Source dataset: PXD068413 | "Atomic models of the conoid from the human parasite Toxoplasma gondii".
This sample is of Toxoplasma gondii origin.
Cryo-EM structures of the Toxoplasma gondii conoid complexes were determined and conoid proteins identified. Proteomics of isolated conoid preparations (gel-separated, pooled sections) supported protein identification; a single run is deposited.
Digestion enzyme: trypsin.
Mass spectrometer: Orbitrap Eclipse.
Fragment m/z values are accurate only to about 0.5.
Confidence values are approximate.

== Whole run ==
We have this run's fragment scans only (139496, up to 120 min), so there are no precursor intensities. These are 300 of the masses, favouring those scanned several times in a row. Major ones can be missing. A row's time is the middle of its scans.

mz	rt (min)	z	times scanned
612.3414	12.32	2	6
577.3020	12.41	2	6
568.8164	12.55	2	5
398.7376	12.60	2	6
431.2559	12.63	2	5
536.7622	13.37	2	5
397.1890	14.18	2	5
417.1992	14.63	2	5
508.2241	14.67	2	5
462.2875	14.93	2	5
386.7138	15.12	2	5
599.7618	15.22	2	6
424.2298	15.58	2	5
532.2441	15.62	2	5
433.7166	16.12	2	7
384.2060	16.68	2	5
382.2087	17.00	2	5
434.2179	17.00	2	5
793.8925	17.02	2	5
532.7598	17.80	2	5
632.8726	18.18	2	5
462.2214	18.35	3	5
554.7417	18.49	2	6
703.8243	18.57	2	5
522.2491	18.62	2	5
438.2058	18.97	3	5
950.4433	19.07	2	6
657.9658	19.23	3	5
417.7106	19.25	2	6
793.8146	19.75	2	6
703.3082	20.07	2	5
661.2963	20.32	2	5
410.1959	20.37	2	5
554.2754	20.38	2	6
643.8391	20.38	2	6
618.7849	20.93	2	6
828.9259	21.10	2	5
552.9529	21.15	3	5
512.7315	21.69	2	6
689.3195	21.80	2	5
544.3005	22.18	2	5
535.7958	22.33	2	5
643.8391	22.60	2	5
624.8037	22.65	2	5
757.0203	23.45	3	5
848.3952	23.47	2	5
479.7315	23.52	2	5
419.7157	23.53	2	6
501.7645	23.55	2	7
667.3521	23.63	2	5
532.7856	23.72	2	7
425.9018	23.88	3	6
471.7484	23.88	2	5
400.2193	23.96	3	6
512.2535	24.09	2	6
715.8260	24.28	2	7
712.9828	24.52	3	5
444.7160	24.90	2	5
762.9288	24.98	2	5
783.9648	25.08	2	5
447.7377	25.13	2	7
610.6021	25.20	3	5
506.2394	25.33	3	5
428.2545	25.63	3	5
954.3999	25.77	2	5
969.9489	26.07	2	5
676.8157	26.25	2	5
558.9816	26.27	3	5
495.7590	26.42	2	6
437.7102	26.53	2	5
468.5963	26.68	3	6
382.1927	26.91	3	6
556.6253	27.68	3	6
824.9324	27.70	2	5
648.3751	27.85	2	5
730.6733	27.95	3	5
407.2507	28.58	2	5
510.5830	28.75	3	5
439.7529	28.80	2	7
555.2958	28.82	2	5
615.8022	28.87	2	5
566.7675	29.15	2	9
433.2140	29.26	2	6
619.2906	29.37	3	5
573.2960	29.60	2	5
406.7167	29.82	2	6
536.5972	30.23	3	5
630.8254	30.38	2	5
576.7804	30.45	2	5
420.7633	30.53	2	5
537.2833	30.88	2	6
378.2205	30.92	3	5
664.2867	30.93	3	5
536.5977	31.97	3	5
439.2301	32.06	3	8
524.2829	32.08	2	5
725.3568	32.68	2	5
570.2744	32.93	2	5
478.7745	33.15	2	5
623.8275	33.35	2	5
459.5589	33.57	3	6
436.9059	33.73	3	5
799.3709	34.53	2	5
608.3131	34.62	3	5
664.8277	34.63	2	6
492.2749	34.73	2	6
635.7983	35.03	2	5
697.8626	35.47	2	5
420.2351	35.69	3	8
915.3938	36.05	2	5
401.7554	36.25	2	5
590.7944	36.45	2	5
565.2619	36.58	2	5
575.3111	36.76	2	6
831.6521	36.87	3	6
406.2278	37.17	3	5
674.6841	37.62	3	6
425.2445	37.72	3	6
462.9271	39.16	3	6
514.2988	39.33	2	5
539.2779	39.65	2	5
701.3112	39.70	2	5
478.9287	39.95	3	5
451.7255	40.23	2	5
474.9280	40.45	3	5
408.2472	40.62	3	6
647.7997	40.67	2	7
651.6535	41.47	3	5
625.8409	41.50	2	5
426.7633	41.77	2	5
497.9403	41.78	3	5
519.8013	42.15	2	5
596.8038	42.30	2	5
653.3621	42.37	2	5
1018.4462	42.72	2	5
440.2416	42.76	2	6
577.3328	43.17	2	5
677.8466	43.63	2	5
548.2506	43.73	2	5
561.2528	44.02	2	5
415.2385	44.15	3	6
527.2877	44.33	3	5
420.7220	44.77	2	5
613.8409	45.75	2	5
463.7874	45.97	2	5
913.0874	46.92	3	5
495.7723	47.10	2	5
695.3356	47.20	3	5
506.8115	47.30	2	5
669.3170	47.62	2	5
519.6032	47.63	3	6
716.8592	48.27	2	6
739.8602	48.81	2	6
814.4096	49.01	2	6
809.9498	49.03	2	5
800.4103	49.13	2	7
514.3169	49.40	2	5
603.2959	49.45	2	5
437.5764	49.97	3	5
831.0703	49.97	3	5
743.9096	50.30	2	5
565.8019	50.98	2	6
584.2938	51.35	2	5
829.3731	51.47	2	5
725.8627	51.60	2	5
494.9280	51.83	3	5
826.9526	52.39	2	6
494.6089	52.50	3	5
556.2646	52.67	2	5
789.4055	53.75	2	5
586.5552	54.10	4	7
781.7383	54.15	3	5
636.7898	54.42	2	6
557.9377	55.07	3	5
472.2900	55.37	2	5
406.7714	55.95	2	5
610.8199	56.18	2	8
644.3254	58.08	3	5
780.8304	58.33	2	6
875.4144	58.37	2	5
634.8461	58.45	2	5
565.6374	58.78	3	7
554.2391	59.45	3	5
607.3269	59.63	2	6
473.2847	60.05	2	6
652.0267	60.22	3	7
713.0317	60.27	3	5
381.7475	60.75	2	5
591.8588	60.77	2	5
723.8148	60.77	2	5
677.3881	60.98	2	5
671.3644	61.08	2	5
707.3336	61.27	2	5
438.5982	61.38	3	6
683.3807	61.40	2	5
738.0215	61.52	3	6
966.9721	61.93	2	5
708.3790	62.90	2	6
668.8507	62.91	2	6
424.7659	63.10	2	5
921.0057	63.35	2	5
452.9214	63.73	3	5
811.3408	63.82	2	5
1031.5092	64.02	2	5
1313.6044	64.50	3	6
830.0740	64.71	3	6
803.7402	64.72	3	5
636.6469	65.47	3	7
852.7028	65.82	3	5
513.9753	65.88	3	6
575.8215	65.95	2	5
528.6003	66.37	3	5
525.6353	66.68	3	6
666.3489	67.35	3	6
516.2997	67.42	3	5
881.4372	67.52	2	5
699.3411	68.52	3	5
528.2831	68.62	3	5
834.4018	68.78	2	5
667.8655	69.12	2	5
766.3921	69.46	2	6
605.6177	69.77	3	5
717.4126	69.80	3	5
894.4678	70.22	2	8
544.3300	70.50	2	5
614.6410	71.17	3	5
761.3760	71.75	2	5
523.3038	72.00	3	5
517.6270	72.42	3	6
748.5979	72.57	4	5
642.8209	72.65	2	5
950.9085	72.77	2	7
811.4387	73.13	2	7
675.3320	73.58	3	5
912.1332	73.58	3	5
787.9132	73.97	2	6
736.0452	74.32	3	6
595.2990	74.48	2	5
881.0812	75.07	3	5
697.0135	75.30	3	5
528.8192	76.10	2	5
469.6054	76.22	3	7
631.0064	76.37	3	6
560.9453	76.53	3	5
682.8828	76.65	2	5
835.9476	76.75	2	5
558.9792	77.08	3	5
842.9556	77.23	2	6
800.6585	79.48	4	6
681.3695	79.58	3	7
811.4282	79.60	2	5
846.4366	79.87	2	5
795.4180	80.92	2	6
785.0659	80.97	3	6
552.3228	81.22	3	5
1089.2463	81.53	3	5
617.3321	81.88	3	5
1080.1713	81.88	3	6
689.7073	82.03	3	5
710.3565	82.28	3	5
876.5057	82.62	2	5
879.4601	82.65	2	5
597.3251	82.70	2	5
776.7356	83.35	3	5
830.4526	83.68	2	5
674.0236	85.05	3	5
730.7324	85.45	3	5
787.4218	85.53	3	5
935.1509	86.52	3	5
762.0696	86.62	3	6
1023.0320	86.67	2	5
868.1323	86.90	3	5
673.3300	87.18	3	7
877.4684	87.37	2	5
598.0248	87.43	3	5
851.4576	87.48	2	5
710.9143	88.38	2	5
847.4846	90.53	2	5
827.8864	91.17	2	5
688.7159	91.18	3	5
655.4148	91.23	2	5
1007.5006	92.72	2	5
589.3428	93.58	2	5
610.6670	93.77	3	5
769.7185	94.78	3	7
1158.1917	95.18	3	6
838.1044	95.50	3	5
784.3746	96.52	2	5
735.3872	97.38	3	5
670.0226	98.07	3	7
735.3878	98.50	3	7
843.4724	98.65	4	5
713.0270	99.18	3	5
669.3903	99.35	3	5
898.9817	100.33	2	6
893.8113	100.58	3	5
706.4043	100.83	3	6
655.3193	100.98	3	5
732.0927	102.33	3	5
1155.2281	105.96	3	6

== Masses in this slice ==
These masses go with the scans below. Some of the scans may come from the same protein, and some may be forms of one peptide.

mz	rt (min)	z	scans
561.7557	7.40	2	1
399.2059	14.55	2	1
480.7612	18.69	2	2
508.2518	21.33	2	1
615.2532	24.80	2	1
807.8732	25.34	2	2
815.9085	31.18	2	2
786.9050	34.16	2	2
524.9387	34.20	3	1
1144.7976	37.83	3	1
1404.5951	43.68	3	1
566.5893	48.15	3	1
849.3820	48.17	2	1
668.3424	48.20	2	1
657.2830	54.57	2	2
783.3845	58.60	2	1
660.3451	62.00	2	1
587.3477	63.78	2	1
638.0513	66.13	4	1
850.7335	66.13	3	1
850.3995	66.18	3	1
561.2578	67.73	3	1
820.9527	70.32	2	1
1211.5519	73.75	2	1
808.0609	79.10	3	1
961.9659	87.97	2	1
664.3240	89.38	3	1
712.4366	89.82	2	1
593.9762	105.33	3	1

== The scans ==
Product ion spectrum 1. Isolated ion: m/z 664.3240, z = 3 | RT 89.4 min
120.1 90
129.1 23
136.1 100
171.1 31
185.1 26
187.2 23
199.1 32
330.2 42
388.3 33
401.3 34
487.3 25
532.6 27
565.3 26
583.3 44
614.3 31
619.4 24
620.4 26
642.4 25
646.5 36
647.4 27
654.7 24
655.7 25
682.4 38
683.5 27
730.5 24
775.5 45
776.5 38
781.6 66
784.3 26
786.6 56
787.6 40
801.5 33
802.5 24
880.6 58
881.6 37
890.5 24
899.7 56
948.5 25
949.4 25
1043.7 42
Peak assignments:
583.3: y_5
682.4: y_6 +V
781.6: y_7 +V
880.6: y_8 +V
1043.7: y_9 +Y
730.5: b_6
948.5: b_8 +AF
655.7: b_11++ +YVV
786.6: b_13++ +VY
129.1: y_1-H2O
565.3: y_5-H2O
487.3: b_4-H2O
784.3: b_7-NH3
646.5: b_11-H2O++
801.5: b_7 or y_14++
120.1: F immonium
136.1: Y immonium
881.6: y_8 13C
Peptide: QNFDPQAFYVVVYEGSK
Probability correct: 90%
Protein: Translocation protein SEC62 (TGME49_293570, S8GVG0)

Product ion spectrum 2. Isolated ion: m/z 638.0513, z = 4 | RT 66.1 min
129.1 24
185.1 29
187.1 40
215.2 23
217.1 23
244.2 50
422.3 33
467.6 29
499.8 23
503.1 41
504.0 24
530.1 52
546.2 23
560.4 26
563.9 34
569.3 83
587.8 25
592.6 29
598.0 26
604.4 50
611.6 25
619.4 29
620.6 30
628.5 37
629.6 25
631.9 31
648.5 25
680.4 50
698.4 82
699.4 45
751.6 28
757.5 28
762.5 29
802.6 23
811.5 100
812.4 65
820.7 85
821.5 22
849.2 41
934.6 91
Peak assignments:
422.3: y_3 +C(cam)DK
569.3: y_4 +F
698.4: y_5 +E
811.5: y_6 +I
563.9: y_9++ +TDV
628.5: y_10++ +E
751.6: b_7
604.4: b_12++
820.7: b_16++
129.1: y_1-H2O
619.4: b_6-NH3
699.4: y_5 13C
812.4: y_6 13C
Peptide: KHADALDGQSLASETDVIEFC(cam)DK
Probability correct: 90%
Protein: Translocation protein SEC62 (TGME49_293570, S8GVG0)

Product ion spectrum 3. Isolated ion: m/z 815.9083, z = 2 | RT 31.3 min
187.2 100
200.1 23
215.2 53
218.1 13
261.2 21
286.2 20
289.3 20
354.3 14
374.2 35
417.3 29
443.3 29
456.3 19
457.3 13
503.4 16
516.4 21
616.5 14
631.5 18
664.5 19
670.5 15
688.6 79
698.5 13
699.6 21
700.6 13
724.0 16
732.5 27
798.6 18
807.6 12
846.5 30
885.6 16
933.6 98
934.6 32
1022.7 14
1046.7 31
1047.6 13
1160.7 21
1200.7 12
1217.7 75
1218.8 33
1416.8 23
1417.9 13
Peak assignments:
456.3: y_4
699.6: y_6 +NE
885.6: y_7 +W
443.3: y_7++
1022.7: y_8 +H
688.6: y_11++ +PQQ
724.0: y_12++ +A
1046.7: b_9
1047.6: b_9 13C
Peptide: SPAPQQHWNEPLAR
Probability correct: 99%
Protein: Translocation protein SEC62 (TGME49_293570, S8GVG0)

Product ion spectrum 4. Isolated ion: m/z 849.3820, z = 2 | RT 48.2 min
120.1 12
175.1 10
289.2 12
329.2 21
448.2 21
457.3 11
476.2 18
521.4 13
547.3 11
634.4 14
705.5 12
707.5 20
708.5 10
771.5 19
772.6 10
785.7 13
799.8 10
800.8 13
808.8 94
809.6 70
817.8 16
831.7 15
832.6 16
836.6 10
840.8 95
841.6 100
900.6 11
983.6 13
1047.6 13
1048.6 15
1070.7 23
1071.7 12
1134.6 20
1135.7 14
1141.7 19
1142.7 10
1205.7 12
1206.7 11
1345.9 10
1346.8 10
Peak assignments:
175.1: y_1 +R
521.4: y_4 +M(ox)QA
771.5: y_6 +HL
900.6: y_7 +E
1047.6: y_8 +F
1134.6: y_9 +S
1205.7: y_10 +A
705.5: y_12++ +GF
785.7: y_13++ +C(cam)
289.2: b_2 +QC(cam)
329.2: b_3-NH3
476.2: b_4-NH3
547.3: b_5-NH3
634.4: b_6-NH3 or y_5
840.8: precursor-H2O++
120.1: F immonium
772.6: y_6 13C
1135.7: y_9 13C
1206.7: y_10 13C
Peptide: QC(cam)GFASFEHLM(ox)QAR
Probability correct: 99%
Protein: Translocation protein SEC62 (TGME49_293570, S8GVG0)

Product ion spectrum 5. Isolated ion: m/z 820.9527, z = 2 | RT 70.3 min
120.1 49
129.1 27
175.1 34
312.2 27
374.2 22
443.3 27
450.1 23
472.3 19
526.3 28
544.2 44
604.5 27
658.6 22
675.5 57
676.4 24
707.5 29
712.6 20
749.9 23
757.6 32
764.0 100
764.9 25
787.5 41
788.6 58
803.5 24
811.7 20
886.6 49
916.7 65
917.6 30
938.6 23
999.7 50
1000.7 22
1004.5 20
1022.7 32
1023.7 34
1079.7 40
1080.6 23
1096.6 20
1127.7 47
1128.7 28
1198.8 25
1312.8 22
Peak assignments:
175.1: y_1 +R
658.6: y_5
787.5: y_6 +E
886.6: y_7 +V
999.7: y_8 +L
1127.7: y_9 +Q
1198.8: y_10 +A
1312.8: y_11 +N
443.3: b_4
312.2: b_3-NH3
1000.7: y_8 13C
1128.7: y_9 13C
Peptide: LSQNAQLVEQELLR
Probability correct: 99%
Protein: Kinetochore protein NUF2 (NUF2, S8EV69)

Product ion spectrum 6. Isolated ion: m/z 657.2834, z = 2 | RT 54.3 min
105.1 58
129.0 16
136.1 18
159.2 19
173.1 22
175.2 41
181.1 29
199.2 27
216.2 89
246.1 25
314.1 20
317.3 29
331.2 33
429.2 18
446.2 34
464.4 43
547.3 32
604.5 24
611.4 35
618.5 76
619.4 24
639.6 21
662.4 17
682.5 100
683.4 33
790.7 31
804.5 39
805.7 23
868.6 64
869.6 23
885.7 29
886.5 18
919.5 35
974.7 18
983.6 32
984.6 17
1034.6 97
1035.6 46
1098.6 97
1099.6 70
Peak assignments:
175.2: y_1 +R
246.1: y_2 +A
317.3: y_3 +A
464.4: y_4 +F
611.4: y_5 +M(ox)
682.5: y_6 +A
868.6: y_7 +W
983.6: y_8 +D
1098.6: y_9 +D
216.2: b_2 +SQ
331.2: b_3 +D
446.2: b_4 +D
199.2: b_2-NH3
314.1: b_3-NH3
429.2: b_4-NH3
159.2: W immonium
683.4: y_6 13C
869.6: y_7 13C
984.6: y_8 13C
1099.6: y_9 13C
Peptide: SQDDWAM(ox)FAAR
Probability correct: 99%
Protein: Translocation protein SEC62 (TGME49_293570, S8GVG0)

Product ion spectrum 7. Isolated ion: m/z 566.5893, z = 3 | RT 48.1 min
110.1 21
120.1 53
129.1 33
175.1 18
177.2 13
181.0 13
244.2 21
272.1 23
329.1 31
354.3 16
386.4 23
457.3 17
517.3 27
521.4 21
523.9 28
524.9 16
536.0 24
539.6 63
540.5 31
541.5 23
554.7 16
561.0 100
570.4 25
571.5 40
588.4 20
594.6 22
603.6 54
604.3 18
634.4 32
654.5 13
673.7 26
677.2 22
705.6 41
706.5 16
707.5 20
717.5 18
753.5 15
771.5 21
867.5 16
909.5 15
The same neutral mass as scan 4, in a different charge state and at about the same time. The peaks in common include that scan's y_1, y_4, y_6 and y_12++.
Peak assignments:
175.1: y_1 +R
521.4: y_4 +M(ox)QA
634.4: y_5 +L
771.5: y_6 +H
386.4: y_6++
603.6: y_10++
677.2: y_11++ +F
705.6: y_12++ +G
594.6: y_10-H2O++
272.1: b_2-NH3
329.1: b_3-NH3
909.5: b_8-H2O
753.5: y_6-H2O or b_13-H2O++
561.0: precursor-H2O+++
110.1: H immonium
120.1: F immonium
Peptide: QC(cam)GFASFEHLM(ox)QAR
Probability correct: 99%
Protein: Translocation protein SEC62 (TGME49_293570, S8GVG0)

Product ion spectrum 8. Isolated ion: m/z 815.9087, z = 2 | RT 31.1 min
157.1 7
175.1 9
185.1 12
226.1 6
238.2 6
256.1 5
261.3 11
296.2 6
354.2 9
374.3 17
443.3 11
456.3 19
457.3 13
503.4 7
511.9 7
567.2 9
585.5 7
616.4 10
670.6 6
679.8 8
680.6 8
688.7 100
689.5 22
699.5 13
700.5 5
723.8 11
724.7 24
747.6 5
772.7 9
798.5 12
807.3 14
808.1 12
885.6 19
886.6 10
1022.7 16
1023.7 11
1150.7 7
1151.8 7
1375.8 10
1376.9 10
Same precursor as scan 3 and at about the same time. Shared peaks include that scan's y_4, y_6, y_7, y_7++, y_8 and y_11++.
Peak assignments:
175.1: y_1 +R
456.3: y_4 +PLA
585.5: y_5 +E
699.5: y_6 +N
885.6: y_7 +W
443.3: y_7++
1022.7: y_8 +H
511.9: y_8++
1150.7: y_9 +Q
1375.8: y_11 +PQ
688.7: y_11++
772.7: y_13++ +PA
185.1: b_2 +SP
256.1: b_3 +A
238.2: b_3-H2O
807.3: precursor-H2O++
700.5: y_6 13C
886.6: y_7 13C
1023.7: y_8 13C
1376.9: y_11 13C
Peptide: SPAPQQHWNEPLAR
Probability correct: 99%
Protein: Translocation protein SEC62 (TGME49_293570, S8GVG0)

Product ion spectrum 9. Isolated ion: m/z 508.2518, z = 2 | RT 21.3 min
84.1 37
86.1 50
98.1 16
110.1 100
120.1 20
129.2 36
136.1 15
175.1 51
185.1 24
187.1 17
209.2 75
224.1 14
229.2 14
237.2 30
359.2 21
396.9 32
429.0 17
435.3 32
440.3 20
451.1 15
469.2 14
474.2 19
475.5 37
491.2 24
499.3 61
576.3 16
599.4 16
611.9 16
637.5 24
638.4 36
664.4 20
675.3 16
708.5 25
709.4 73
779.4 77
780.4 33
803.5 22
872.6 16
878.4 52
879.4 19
Peak assignments:
175.1: y_1 +R
435.3: y_3 +FL
664.4: y_5 +ND
779.4: y_6 +D
878.4: y_7 +V
237.2: b_2 +HV
209.2: a_2
499.3: precursor-H2O++
86.1: L/I immonium
120.1: F immonium
780.4: y_6 13C
879.4: y_7 13C
Peptide: HVDNDFLR
Probability correct: 98%
Protein: PWI domain-containing protein (TGRH88_080680, A0A7J6K461)

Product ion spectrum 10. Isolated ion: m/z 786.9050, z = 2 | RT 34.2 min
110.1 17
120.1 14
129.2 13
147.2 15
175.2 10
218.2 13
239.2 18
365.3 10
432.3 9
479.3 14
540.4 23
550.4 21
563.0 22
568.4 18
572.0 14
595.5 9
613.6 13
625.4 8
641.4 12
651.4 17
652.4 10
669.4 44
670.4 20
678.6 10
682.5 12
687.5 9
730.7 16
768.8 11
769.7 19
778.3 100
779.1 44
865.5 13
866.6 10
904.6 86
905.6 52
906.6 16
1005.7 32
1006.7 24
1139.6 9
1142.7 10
Peak assignments:
147.2: y_1 +K
218.2: y_2 +A
365.3: y_3 +F
479.3: y_4 +N
904.6: y_9
1005.7: y_10 +T
1142.7: y_11 +H
572.0: y_11++
730.7: y_14++ +SET
568.4: b_5
669.4: b_6 +T
129.2: y_1-H2O
563.0: y_11-H2O++
613.6: y_12-H2O++
651.4: b_6-H2O
540.4: a_5
641.4: a_6
550.4: y_5 or b_5-H2O
778.3: precursor-H2O++
110.1: H immonium
120.1: F immonium
652.4: b_6-H2O 13C
670.4: b_6 13C
905.6: y_9 13C
1006.7: y_10 13C
Peptide: LSETHTPASVANFAK
Probability correct: 99%
Protein: Translocation protein SEC62 (TGME49_293570, S8GVG0)

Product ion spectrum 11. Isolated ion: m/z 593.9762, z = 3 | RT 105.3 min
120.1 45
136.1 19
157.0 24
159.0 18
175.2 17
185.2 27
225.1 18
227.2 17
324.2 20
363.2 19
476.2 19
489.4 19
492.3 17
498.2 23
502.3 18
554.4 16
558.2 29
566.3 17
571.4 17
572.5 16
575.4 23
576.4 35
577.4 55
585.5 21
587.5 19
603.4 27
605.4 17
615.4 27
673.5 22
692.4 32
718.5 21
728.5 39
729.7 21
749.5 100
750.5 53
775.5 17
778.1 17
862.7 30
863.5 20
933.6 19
Peak assignments:
175.2: y_1 +R
363.2: y_3 +ST
476.2: y_4 +L
577.4: y_5 +T
692.4: y_6 +D
749.5: y_7 +G
862.7: y_8 +L
933.6: y_9 +A
492.3: b_5
605.4: b_6 +L
718.5: b_7 +L
120.1: F immonium
750.5: y_7 13C
863.5: y_8 13C
Peptide: FSDAALLEALGDTLSTR
Probability correct: 99%
Protein: RNA-editing substrate-binding complex 6 protein domain-containing protein (TGME49_254810, S8F752)

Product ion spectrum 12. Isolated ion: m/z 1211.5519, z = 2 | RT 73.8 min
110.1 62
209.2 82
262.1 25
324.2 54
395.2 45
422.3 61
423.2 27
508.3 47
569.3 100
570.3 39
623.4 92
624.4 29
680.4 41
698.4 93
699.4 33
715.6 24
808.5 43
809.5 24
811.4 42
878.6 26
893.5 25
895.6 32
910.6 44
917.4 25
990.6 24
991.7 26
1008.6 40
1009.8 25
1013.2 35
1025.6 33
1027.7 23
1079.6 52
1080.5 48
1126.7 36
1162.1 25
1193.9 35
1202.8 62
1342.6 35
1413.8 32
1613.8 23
Peak assignments:
262.1: y_2 +DK
422.3: y_3 +C(cam)
569.3: y_4 +F
698.4: y_5 +E
811.4: y_6 +I
910.6: y_7 +V
1025.6: y_8 +D
1126.7: y_9 +T
1342.6: y_11 +SE
1413.8: y_12 +A
1613.8: y_14 +SL
209.2: b_2 +HA
324.2: b_3 +D
395.2: b_4 +A
508.3: b_5 +L
623.4: b_6 +D
680.4: b_7 +G
808.5: b_8 +Q
895.6: b_9 +S
1008.6: b_10 +L
1079.6: b_11 +A
893.5: y_7-NH3
878.6: b_9-NH3
990.6: b_10-H2O
991.7: b_19-H2O++ or b_10-NH3
570.3: y_4 13C
624.4: b_6 13C
699.4: y_5 13C
809.5: b_8 13C
1009.8: b_10 13C
Peptide: HADALDGQSLASETDVIEFC(cam)DK as its M+1 isotope
Probability correct: 99%
Protein: Translocation protein SEC62 (TGME49_293570, S8GVG0)

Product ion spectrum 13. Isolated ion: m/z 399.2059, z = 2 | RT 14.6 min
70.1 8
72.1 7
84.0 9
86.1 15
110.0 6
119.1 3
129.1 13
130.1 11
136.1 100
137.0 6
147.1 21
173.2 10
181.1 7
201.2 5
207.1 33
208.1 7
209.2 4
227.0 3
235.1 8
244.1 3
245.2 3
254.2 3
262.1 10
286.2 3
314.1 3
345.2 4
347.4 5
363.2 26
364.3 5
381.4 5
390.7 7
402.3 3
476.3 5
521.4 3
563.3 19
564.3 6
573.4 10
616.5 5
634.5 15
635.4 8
Peak assignments:
147.1: y_1 +K
262.1: y_2 +D
363.2: y_3 +T
476.3: y_4 +I
563.3: y_5 +S
634.5: y_6 +A
235.1: b_2 +YA
129.1: y_1-H2O
244.1: y_2-H2O
345.2: y_3-H2O
207.1: a_2
86.1: L/I immonium
364.3: y_3 13C
564.3: y_5 13C
635.4: y_6 13C
Peptide: YASITDK
Probability correct: 99%
Protein: Translocation protein SEC62 (TGME49_293570, S8GVG0)

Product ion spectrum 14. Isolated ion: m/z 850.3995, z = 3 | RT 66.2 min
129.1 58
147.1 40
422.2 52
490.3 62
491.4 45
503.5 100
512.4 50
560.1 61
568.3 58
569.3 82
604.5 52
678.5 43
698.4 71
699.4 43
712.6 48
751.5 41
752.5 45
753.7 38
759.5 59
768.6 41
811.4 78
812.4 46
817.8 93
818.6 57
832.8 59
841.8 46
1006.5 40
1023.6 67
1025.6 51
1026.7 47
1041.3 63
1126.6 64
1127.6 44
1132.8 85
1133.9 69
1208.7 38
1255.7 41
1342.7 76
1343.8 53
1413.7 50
Same neutral mass as scan 2, at another charge and at about the same time. The peaks in common include that scan's b_7, b_12++, y_3, y_4, y_5 and y_6.
Peak assignments:
147.1: y_1 +K
422.2: y_3 +C(cam)D
569.3: y_4 +F
698.4: y_5 +E
811.4: y_6 +I
1025.6: y_8 +DV
1126.6: y_9 +T
1255.7: y_10 +E
1342.7: y_11 +S
1413.7: y_12 +A
751.5: b_7
1023.6: b_10 +GQS
512.4: b_10++
604.5: b_12++ +LA
712.6: b_14++ +SE
812.4: y_6 13C
1127.6: y_9 13C
1343.8: y_11 13C
Peptide: KHADALDGQSLASETDVIEFC(cam)DK
Probability correct: 99%
Protein: Translocation protein SEC62 (TGME49_293570, S8GVG0)

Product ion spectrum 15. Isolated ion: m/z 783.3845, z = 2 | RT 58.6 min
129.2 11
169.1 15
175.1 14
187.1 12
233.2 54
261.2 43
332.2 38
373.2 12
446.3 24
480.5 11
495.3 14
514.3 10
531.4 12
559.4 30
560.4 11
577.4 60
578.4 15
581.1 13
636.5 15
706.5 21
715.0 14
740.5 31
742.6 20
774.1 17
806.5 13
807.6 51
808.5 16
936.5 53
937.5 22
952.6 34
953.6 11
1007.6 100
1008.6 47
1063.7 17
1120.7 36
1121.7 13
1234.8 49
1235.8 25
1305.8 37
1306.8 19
Peak assignments:
175.1: y_1 +R
480.5: y_4 +ASF
577.4: y_5 +P
706.5: y_6 +E
807.6: y_7 +T
936.5: y_8 +E
1007.6: y_9 +A
1120.7: y_10 +L
1234.8: y_11 +N
1305.8: y_12 +A
261.2: b_2 +M(ox)L
332.2: b_3 +A
446.3: b_4 +N
559.4: b_5 +L
495.3: y_9-H2O++
233.2: a_2
531.4: a_5
578.4: y_5 13C
808.5: y_7 13C
937.5: y_8 13C
1008.6: y_9 13C
1121.7: y_10 13C
1235.8: y_11 13C
1306.8: y_12 13C
Peptide: M(ox)LANLAETEPASFR
Probability correct: 99%
Protein: Ribosomal protein L20, putative (TGME49_293310, A0A125YU12)

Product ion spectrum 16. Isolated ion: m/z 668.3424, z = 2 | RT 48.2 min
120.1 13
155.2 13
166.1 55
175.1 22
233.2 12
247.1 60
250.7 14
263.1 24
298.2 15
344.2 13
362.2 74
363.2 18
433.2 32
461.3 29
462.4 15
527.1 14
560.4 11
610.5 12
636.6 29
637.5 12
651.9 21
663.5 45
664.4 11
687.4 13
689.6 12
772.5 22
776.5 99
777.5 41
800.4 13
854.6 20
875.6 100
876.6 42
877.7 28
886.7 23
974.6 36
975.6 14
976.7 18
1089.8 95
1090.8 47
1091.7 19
Peak assignments:
175.1: y_1 +R
663.5: y_5
776.5: y_6 +L
875.6: y_7 +V
974.6: y_8 +V
1089.8: y_9 +D
247.1: b_2 +VM(ox)
362.2: b_3 +D
461.3: b_4 +V
560.4: b_5 +V
344.2: b_3-H2O
363.2: b_3 13C
664.4: y_5 13C
777.5: y_6 13C
876.6: y_7 13C
975.6: y_8 13C
1090.8: y_9 13C
Peptide: VM(ox)DVVLNC(cam)TIR
Probability correct: 99%
Protein: Translocation protein SEC62 (TGME49_293570, S8GVG0)

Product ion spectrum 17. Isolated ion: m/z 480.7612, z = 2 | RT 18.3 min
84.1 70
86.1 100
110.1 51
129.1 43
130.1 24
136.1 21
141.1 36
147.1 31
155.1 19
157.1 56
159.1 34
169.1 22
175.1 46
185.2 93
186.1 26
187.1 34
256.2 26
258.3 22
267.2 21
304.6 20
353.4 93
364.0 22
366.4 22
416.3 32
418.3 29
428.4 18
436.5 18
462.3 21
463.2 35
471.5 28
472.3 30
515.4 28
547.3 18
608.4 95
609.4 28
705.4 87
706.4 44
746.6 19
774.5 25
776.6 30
Peak assignments:
147.1: y_1 +K
608.4: y_6
304.6: y_6++
705.4: y_7 +P
776.6: y_8 +A
185.2: b_2 +LA
256.2: b_3 +A
129.1: y_1-H2O
157.1: a_2
353.4: b_4 or y_7++
136.1: Y immonium
609.4: y_6 13C
706.4: y_7 13C
Peptide: LAAPPGGYSK
Probability correct: 90%
Protein: Translocation protein SEC62 (TGME49_293570, S8GVG0)

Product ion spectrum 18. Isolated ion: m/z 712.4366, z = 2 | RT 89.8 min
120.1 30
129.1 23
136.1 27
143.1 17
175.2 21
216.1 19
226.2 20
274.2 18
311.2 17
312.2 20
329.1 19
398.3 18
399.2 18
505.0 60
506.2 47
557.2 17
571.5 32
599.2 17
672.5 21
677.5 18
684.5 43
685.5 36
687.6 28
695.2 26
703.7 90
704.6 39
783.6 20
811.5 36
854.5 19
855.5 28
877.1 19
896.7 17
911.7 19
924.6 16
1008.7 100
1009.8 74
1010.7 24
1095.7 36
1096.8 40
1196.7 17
Peak assignments:
175.2: y_1 +R
571.5: y_5
684.5: y_6 +I
783.6: y_7 +V
911.7: y_8 +Q
1008.7: y_9 +P
505.0: y_9++
1095.7: y_10 +S
216.1: b_2 +QS
329.1: b_3 +L
924.6: b_9
311.2: b_3-H2O
312.2: b_3-NH3
398.3: b_4-H2O
399.2: b_4-NH3
703.7: precursor-H2O++
1009.8: y_9 13C
Peptide: QSLSPQVIAVLLR
Probability correct: 99%
Protein: RNA-editing substrate-binding complex 6 protein domain-containing protein (TGME49_254810, S8F752)

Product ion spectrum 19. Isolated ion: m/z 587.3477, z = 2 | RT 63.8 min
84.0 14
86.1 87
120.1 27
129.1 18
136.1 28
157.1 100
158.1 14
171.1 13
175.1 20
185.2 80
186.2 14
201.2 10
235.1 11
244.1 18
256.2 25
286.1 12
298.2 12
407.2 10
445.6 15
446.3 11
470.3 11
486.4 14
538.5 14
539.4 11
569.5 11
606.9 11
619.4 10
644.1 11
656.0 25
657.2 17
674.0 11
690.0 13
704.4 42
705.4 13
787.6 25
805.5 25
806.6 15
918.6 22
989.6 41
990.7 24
Peak assignments:
244.1: y_2 +PK
407.2: y_3 +Y
704.4: y_6 +PSL
805.5: y_7 +T
918.6: y_8 +L
989.6: y_9 +A
185.2: b_2 +AL
256.2: b_3 +A
470.3: b_5 +LT
129.1: y_1-H2O
157.1: a_2
86.1: L/I immonium
136.1: Y immonium
705.4: y_6 13C
806.6: y_7 13C
990.7: y_9 13C
Peptide: ALALTPSLYPK
Probability correct: 99%
Protein: RNA-editing substrate-binding complex 6 protein domain-containing protein (TGME49_254810, S8F752)

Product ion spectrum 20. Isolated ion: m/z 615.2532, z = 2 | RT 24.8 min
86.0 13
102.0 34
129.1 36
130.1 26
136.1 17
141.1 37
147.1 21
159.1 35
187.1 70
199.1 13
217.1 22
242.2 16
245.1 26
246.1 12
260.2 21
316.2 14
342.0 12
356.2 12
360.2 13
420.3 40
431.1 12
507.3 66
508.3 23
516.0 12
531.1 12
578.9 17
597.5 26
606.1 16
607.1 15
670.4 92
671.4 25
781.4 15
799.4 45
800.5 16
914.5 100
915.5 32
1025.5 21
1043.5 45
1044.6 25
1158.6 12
Peak assignments:
147.1: y_1 +K
260.2: y_2 +L
420.3: y_3 +C(cam)
507.3: y_4 +S
670.4: y_5 +Y
799.4: y_6 +E
914.5: y_7 +D
1043.5: y_8 +E
1158.6: y_9 +D
187.1: b_2 +AD
316.2: b_3 +E
431.1: b_4 +D
129.1: y_1-H2O
242.2: y_2-H2O
781.4: y_6-H2O
1025.5: y_8-H2O
159.1: a_2
86.0: L/I immonium
136.1: Y immonium
508.3: y_4 13C
671.4: y_5 13C
800.5: y_6 13C
915.5: y_7 13C
1044.6: y_8 13C
Peptide: ADEDEYSC(cam)LK
Probability correct: 99%
Protein: Translocation protein SEC62 (TGME49_293570, S8GVG0)

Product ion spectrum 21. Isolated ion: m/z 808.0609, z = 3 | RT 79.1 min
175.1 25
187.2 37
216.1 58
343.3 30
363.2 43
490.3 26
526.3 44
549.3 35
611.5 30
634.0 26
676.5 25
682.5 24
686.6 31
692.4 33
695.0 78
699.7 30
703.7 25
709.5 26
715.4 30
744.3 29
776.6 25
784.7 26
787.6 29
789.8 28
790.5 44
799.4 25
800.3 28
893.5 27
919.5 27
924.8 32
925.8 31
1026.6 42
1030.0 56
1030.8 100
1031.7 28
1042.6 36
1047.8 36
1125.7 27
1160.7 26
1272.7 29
Peak assignments:
1047.8: y_9
924.8: y_17++
216.1: b_2 +SQ
363.2: y_3 or b_3
1030.0: y_19++ or b_19++
Peptide: SQM(ox)PLSLDLSQSASFLAEHSEK as its M+1 isotope
Probability correct: 35%
Not ruled out: something unlisted - 65%
Protein: Kinetochore protein NUF2 (NUF2, S8EV69), if the peptide is right

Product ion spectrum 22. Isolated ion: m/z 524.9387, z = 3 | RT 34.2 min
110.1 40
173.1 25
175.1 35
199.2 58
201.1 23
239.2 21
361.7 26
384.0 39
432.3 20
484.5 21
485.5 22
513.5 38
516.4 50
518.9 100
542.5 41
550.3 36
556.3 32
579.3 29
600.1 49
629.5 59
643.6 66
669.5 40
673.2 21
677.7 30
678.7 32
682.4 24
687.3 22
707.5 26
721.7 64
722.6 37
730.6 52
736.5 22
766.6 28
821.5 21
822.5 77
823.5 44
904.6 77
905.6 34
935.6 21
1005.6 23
The same neutral mass as scan 10, at another charge and at about the same time. Recurring here: that scan's b_6, y_9, y_10 and y_14++.
Peak assignments:
550.3: y_5
736.5: y_7 +SV
904.6: y_9 +PA
1005.6: y_10 +T
687.3: y_13++ +ETH
730.6: y_14++ +S
201.1: b_2 +LS
669.5: b_6
766.6: b_7 +P
384.0: b_7++
678.7: b_13++
173.1: a_2
110.1: H immonium
905.6: y_9 13C
Peptide: LSETHTPASVANFAK
Probability correct: 99%
Protein: Translocation protein SEC62 (TGME49_293570, S8GVG0)

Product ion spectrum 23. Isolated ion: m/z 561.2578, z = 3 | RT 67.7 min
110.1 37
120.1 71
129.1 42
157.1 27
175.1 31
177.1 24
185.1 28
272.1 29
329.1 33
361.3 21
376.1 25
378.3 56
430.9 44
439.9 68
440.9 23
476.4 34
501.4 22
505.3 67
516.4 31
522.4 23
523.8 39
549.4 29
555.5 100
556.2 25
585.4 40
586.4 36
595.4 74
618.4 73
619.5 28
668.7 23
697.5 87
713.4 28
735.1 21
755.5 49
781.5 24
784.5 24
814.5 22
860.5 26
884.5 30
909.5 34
Relative to scan 7, this peptide measures about 15.99 Da lighter. The peaks in common include scan 7's y_1. Moved by the same mass, divided by the ion's charge: scan 7's y_4 to 505.3, y_5 to 618.4, y_6 to 755.5, y_6++ to 378.3, y_10++ to 595.4.
Peak assignments:
175.1: y_1 +R
505.3: y_4 +MQA
618.4: y_5 +L
755.5: y_6 +H
378.3: y_6++
884.5: y_7 +E
516.4: y_8++ +F
595.4: y_10++ +AS
668.7: y_11++ +F
697.5: y_12++ +G
157.1: y_1-H2O
272.1: b_2-NH3
329.1: b_3-NH3
523.8: b_9-H2O++
555.5: precursor-H2O+++
110.1: H immonium
120.1: F immonium
619.5: y_5 13C
Peptide: QC(cam)GFASFEHLMQAR
Probability correct: 99%
Protein: Translocation protein SEC62 (TGME49_293570, S8GVG0)

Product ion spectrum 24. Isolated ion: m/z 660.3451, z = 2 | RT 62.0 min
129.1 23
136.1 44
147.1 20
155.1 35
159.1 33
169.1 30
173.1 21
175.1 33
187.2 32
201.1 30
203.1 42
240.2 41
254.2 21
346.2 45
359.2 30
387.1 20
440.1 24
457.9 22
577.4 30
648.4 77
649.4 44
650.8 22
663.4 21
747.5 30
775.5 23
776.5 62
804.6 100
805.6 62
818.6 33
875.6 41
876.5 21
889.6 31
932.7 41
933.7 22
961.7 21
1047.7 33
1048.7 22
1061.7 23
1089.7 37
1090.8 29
Against scan 16, the neutral mass is about 15.99 Da lighter. Recurring here: that scan's y_1, y_5, y_6, y_7 and y_9. Shifted by that mass: scan 16's b_3 to 346.2.
Peak assignments:
175.1: y_1 +R
663.4: y_5
776.5: y_6 +L
875.6: y_7 +V
1089.7: y_9 +DV
346.2: b_3 +VMD
203.1: a_2
876.5: y_7 13C
1090.8: y_9 13C
Peptide: VMDVVLNC(cam)TIR
Probability correct: 99%
Protein: Translocation protein SEC62 (TGME49_293570, S8GVG0)

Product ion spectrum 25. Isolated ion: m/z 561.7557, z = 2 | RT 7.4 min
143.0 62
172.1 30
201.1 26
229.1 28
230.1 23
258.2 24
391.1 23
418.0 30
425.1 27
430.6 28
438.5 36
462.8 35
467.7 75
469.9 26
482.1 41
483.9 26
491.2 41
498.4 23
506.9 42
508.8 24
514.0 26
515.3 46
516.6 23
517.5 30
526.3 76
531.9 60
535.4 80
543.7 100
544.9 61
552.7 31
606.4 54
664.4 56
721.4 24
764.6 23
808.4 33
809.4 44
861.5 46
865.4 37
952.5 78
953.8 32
Peak assignments:
391.1: y_3 +ESR
535.4: y_5 +GS
606.4: y_6 +A
721.4: y_7 +D
808.4: y_8 +S
865.4: y_9 +G
952.5: y_10 +S
258.2: b_3 +GLS
861.5: b_10
552.7: precursor-H2O++
Peptide: GLSGSDAGSESR
Probability correct: 99%
Protein: PWI domain-containing protein (TGRH88_080680, A0A7J6K461)

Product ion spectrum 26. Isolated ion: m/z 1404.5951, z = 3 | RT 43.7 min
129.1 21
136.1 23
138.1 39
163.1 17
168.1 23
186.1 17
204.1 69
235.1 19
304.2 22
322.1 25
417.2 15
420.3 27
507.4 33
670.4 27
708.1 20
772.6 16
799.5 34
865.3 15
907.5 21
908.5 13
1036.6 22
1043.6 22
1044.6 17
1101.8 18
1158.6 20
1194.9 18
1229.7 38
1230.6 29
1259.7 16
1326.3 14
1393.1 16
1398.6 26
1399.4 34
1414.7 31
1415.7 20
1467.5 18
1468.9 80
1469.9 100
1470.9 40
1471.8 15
Peak assignments:
420.3: y_3 +C(cam)LK
507.4: y_4 +S
670.4: y_5 +Y
799.5: y_6 +E
1043.6: y_8 +ED
1158.6: y_9 +D
1229.7: y_10 +A
1414.7: y_12 +GK
708.1: y_12++
772.6: y_13++ +E
865.3: y_15++ +NA
1101.8: y_19++
1194.9: y_21++ +GE
1467.5: y_26++
235.1: b_2 +YA
322.1: b_3 +S
907.5: b_8
1036.6: b_9 +E
1399.4: b_26++
304.2: b_3-H2O
417.2: b_4-H2O
1326.3: y_36+++ or b_25-NH3++
1398.6: precursor-H2O+++
908.5: b_8 13C
1044.6: y_8 13C
1230.6: y_10 13C
1415.7: y_12 13C
Peptide: YASITDKQEGGQGTEEEGETNEENAEGKADEDEYSC(cam)LK as its M+1 isotope
Probability correct: 75%
Not ruled out: YASITDKQEGGQGTEEEGETNEEN(deam)AEGKADEDEYSC(cam)LK - 10%; YASITDKQEGGQGTEEEGETN(deam)EENAEGKADEDEYSC(cam)LK - 5%
The extra dalton could be deamidation or an isotope peak.
Protein: Translocation protein SEC62 (TGME49_293570, S8GVG0)

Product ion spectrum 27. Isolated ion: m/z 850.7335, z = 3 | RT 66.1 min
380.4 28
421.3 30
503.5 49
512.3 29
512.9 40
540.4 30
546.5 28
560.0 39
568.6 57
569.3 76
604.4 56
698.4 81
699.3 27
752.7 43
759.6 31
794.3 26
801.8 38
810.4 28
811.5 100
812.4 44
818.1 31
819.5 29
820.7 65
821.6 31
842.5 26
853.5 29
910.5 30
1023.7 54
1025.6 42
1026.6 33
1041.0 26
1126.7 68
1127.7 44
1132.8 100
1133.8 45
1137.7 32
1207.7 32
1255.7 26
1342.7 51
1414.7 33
Peak assignments:
569.3: y_4
698.4: y_5 +E
811.5: y_6 +I
910.5: y_7 +V
1025.6: y_8 +D
1126.7: y_9 +T
1255.7: y_10 +E
1342.7: y_11 +S
1023.7: b_10
512.3: b_10++
1207.7: b_12 +LA
604.4: b_12++
820.7: b_16++
560.0: b_11-H2O++
699.3: y_5 13C
812.4: y_6 13C
1026.6: y_8 13C
1127.7: y_9 13C
Peptide: KHADALDGQSLASETDVIEFC(cam)DK as its M+1 isotope
Probability correct: 90%
Protein: Translocation protein SEC62 (TGME49_293570, S8GVG0)

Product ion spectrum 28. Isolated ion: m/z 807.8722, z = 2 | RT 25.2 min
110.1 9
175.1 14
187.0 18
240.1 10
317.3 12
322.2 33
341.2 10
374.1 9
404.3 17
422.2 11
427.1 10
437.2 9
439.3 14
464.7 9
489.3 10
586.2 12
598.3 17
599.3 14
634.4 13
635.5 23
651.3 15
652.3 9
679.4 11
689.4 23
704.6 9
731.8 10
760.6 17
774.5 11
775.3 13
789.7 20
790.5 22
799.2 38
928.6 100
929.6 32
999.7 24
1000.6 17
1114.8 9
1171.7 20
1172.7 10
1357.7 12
Peak assignments:
175.1: y_1 +R
489.3: y_4 +EQG
689.4: y_6 +SI
760.6: y_7 +A
928.6: y_9 +PA
464.7: y_9++
999.7: y_10 +A
1114.8: y_11 +D
1171.7: y_12 +G
586.2: y_12++
1357.7: y_14 +GE
679.4: y_14++
240.1: b_2-H2O
427.1: b_4-NH3
598.3: b_6-H2O
799.2: precursor-H2O++
929.6: y_9 13C
1000.6: y_10 13C
1172.7: y_12 13C
Peptide: QEGEGDAPAASIEQGR
Probability correct: 99%
Protein: PWI domain-containing protein (TGRH88_080680, A0A7J6K461)

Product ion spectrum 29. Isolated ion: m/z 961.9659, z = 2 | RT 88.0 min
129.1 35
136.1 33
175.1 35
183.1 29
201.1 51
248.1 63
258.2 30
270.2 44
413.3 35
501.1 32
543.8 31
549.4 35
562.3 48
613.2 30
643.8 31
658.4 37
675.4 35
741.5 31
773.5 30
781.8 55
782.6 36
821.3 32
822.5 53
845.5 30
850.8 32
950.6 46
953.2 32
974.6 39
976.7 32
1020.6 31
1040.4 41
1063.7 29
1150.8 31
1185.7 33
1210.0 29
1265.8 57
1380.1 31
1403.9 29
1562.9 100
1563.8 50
Peak assignments:
175.1: y_1 +R
562.3: y_5
675.4: y_6 +L
822.5: y_7 +F
950.6: y_8 +Q
1063.7: y_9 +L
1265.8: y_11 +DS
1562.9: y_14 +PSI
781.8: y_14++
248.1: b_2 +SC(cam)
658.4: b_6
773.5: b_7 +D
953.2: precursor-H2O++
1563.8: y_14 13C
Peptide: SC(cam)LPSIDSLQFLSQDGR
Probability correct: 99%
Protein: Kinetochore protein NUF2 (NUF2, S8EV69)

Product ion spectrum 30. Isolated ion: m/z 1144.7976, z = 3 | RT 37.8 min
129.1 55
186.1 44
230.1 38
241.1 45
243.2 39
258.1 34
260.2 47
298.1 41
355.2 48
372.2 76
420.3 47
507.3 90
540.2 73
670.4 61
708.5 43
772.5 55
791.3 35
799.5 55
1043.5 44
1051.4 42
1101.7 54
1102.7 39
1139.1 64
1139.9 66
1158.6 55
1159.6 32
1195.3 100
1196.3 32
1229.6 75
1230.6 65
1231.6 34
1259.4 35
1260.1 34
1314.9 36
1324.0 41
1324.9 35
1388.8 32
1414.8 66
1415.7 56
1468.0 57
Against scan 20, this peptide measures about 2202.88 Da heavier. The peaks in common include that scan's y_2, y_3, y_4, y_5, y_6, y_8 and y_9.
Peak assignments:
260.2: y_2 +LK
420.3: y_3 +C(cam)
507.3: y_4 +S
670.4: y_5 +Y
799.5: y_6 +E
1043.5: y_8 +ED
1158.6: y_9 +D
1229.6: y_10 +A
1414.8: y_12 +GK
772.5: y_13++ +E
1051.4: y_18++
1101.7: y_19++ +T
1259.4: y_22++ +EGE
1324.0: y_23++ +E
258.1: b_2 +QE
372.2: b_4 +GG
1260.1: b_24++
230.1: a_2
1139.1: precursor-H2O+++
1159.6: y_9 13C
1230.6: y_10 13C
1415.7: y_12 13C
Peptide: QEGGQGTEEEGETNEENAEGKADEDEYSC(cam)LK
Probability correct: 99%
Protein: Translocation protein SEC62 (TGME49_293570, S8GVG0)

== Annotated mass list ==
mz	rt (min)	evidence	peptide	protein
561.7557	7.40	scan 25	GLSGSDAGSESR	PWI domain-containing protein (A0A7J6K461)
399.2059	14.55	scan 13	YASITDK	Translocation protein SEC62 (S8GVG0)
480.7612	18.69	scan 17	LAAPPGGYSK	Translocation protein SEC62 (S8GVG0)
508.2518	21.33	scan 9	HVDNDFLR	PWI domain-containing protein (A0A7J6K461)
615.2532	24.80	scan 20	ADEDEYSC(cam)LK	Translocation protein SEC62 (S8GVG0)
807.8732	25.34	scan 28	QEGEGDAPAASIEQGR	PWI domain-containing protein (A0A7J6K461)
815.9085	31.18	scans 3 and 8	SPAPQQHWNEPLAR	Translocation protein SEC62 (S8GVG0)
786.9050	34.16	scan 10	LSETHTPASVANFAK	Translocation protein SEC62 (S8GVG0)
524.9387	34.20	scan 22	LSETHTPASVANFAK	Translocation protein SEC62 (S8GVG0)
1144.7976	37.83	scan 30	QEGGQGTEEEGETNEENAEGKADEDEYSC(cam)LK	Translocation protein SEC62 (S8GVG0)
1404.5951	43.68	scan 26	YASITDKQEGGQGTEEEGETNEENAEGKADEDEYSC(cam)LK as its M+1 isotope (uncertain)	Translocation protein SEC62 (S8GVG0)
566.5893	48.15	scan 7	QC(cam)GFASFEHLM(ox)QAR	Translocation protein SEC62 (S8GVG0)
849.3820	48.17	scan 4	QC(cam)GFASFEHLM(ox)QAR	Translocation protein SEC62 (S8GVG0)
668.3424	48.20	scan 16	VM(ox)DVVLNC(cam)TIR	Translocation protein SEC62 (S8GVG0)
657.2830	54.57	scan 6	SQDDWAM(ox)FAAR	Translocation protein SEC62 (S8GVG0)
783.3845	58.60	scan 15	M(ox)LANLAETEPASFR	Ribosomal protein L20, putative (A0A125YU12)
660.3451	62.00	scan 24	VMDVVLNC(cam)TIR	Translocation protein SEC62 (S8GVG0)
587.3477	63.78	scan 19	ALALTPSLYPK	RNA-editing substrate-binding complex 6 protein domain-containing protein (S8F752)
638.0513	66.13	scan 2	KHADALDGQSLASETDVIEFC(cam)DK	Translocation protein SEC62 (S8GVG0)
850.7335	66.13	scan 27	KHADALDGQSLASETDVIEFC(cam)DK as its M+1 isotope	Translocation protein SEC62 (S8GVG0)
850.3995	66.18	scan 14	KHADALDGQSLASETDVIEFC(cam)DK	Translocation protein SEC62 (S8GVG0)
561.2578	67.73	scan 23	QC(cam)GFASFEHLMQAR	Translocation protein SEC62 (S8GVG0)
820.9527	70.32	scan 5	LSQNAQLVEQELLR	NUF2
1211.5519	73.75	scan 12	HADALDGQSLASETDVIEFC(cam)DK as its M+1 isotope	Translocation protein SEC62 (S8GVG0)
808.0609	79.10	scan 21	SQM(ox)PLSLDLSQSASFLAEHSEK as its M+1 isotope (only a guess)	NUF2, if the peptide is right
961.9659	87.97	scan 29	SC(cam)LPSIDSLQFLSQDGR	NUF2
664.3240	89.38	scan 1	QNFDPQAFYVVVYEGSK	Translocation protein SEC62 (S8GVG0)
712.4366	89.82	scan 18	QSLSPQVIAVLLR	RNA-editing substrate-binding complex 6 protein domain-containing protein (S8F752)
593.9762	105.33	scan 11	FSDAALLEALGDTLSTR	RNA-editing substrate-binding complex 6 protein domain-containing protein (S8F752)

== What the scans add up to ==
- Scans 1, 2, 3, 4, 6, 7, 8, 10, 12, 13, 14, 16, 17, 20, 22, 23, 24, 26, 27 and 30: 13 peptides of Translocation protein SEC62 (TGME49_293570, S8GVG0). These scans cover residues 3-27, 61-83, 125-141, 230-240, 254-268 and 282-343 of its 390 residues.
- Scans 5 and 29: 2 peptides of Kinetochore protein NUF2 (NUF2, S8EV69). These scans cover residues 99-115 and 193-206 of its 608 residues. Scan 21 may belong here too.
- Scans 9, 25 and 28: 3 peptides of PWI domain-containing protein (TGRH88_080680, A0A7J6K461). These scans cover residues 122-129, 280-291 and 534-549 of its 782 residues.
- Scans 11, 18 and 19: 3 peptides of RNA-editing substrate-binding complex 6 protein domain-containing protein (TGME49_254810, S8F752). These scans cover residues 382-392, 406-422 and 673-685 of its 1570 residues.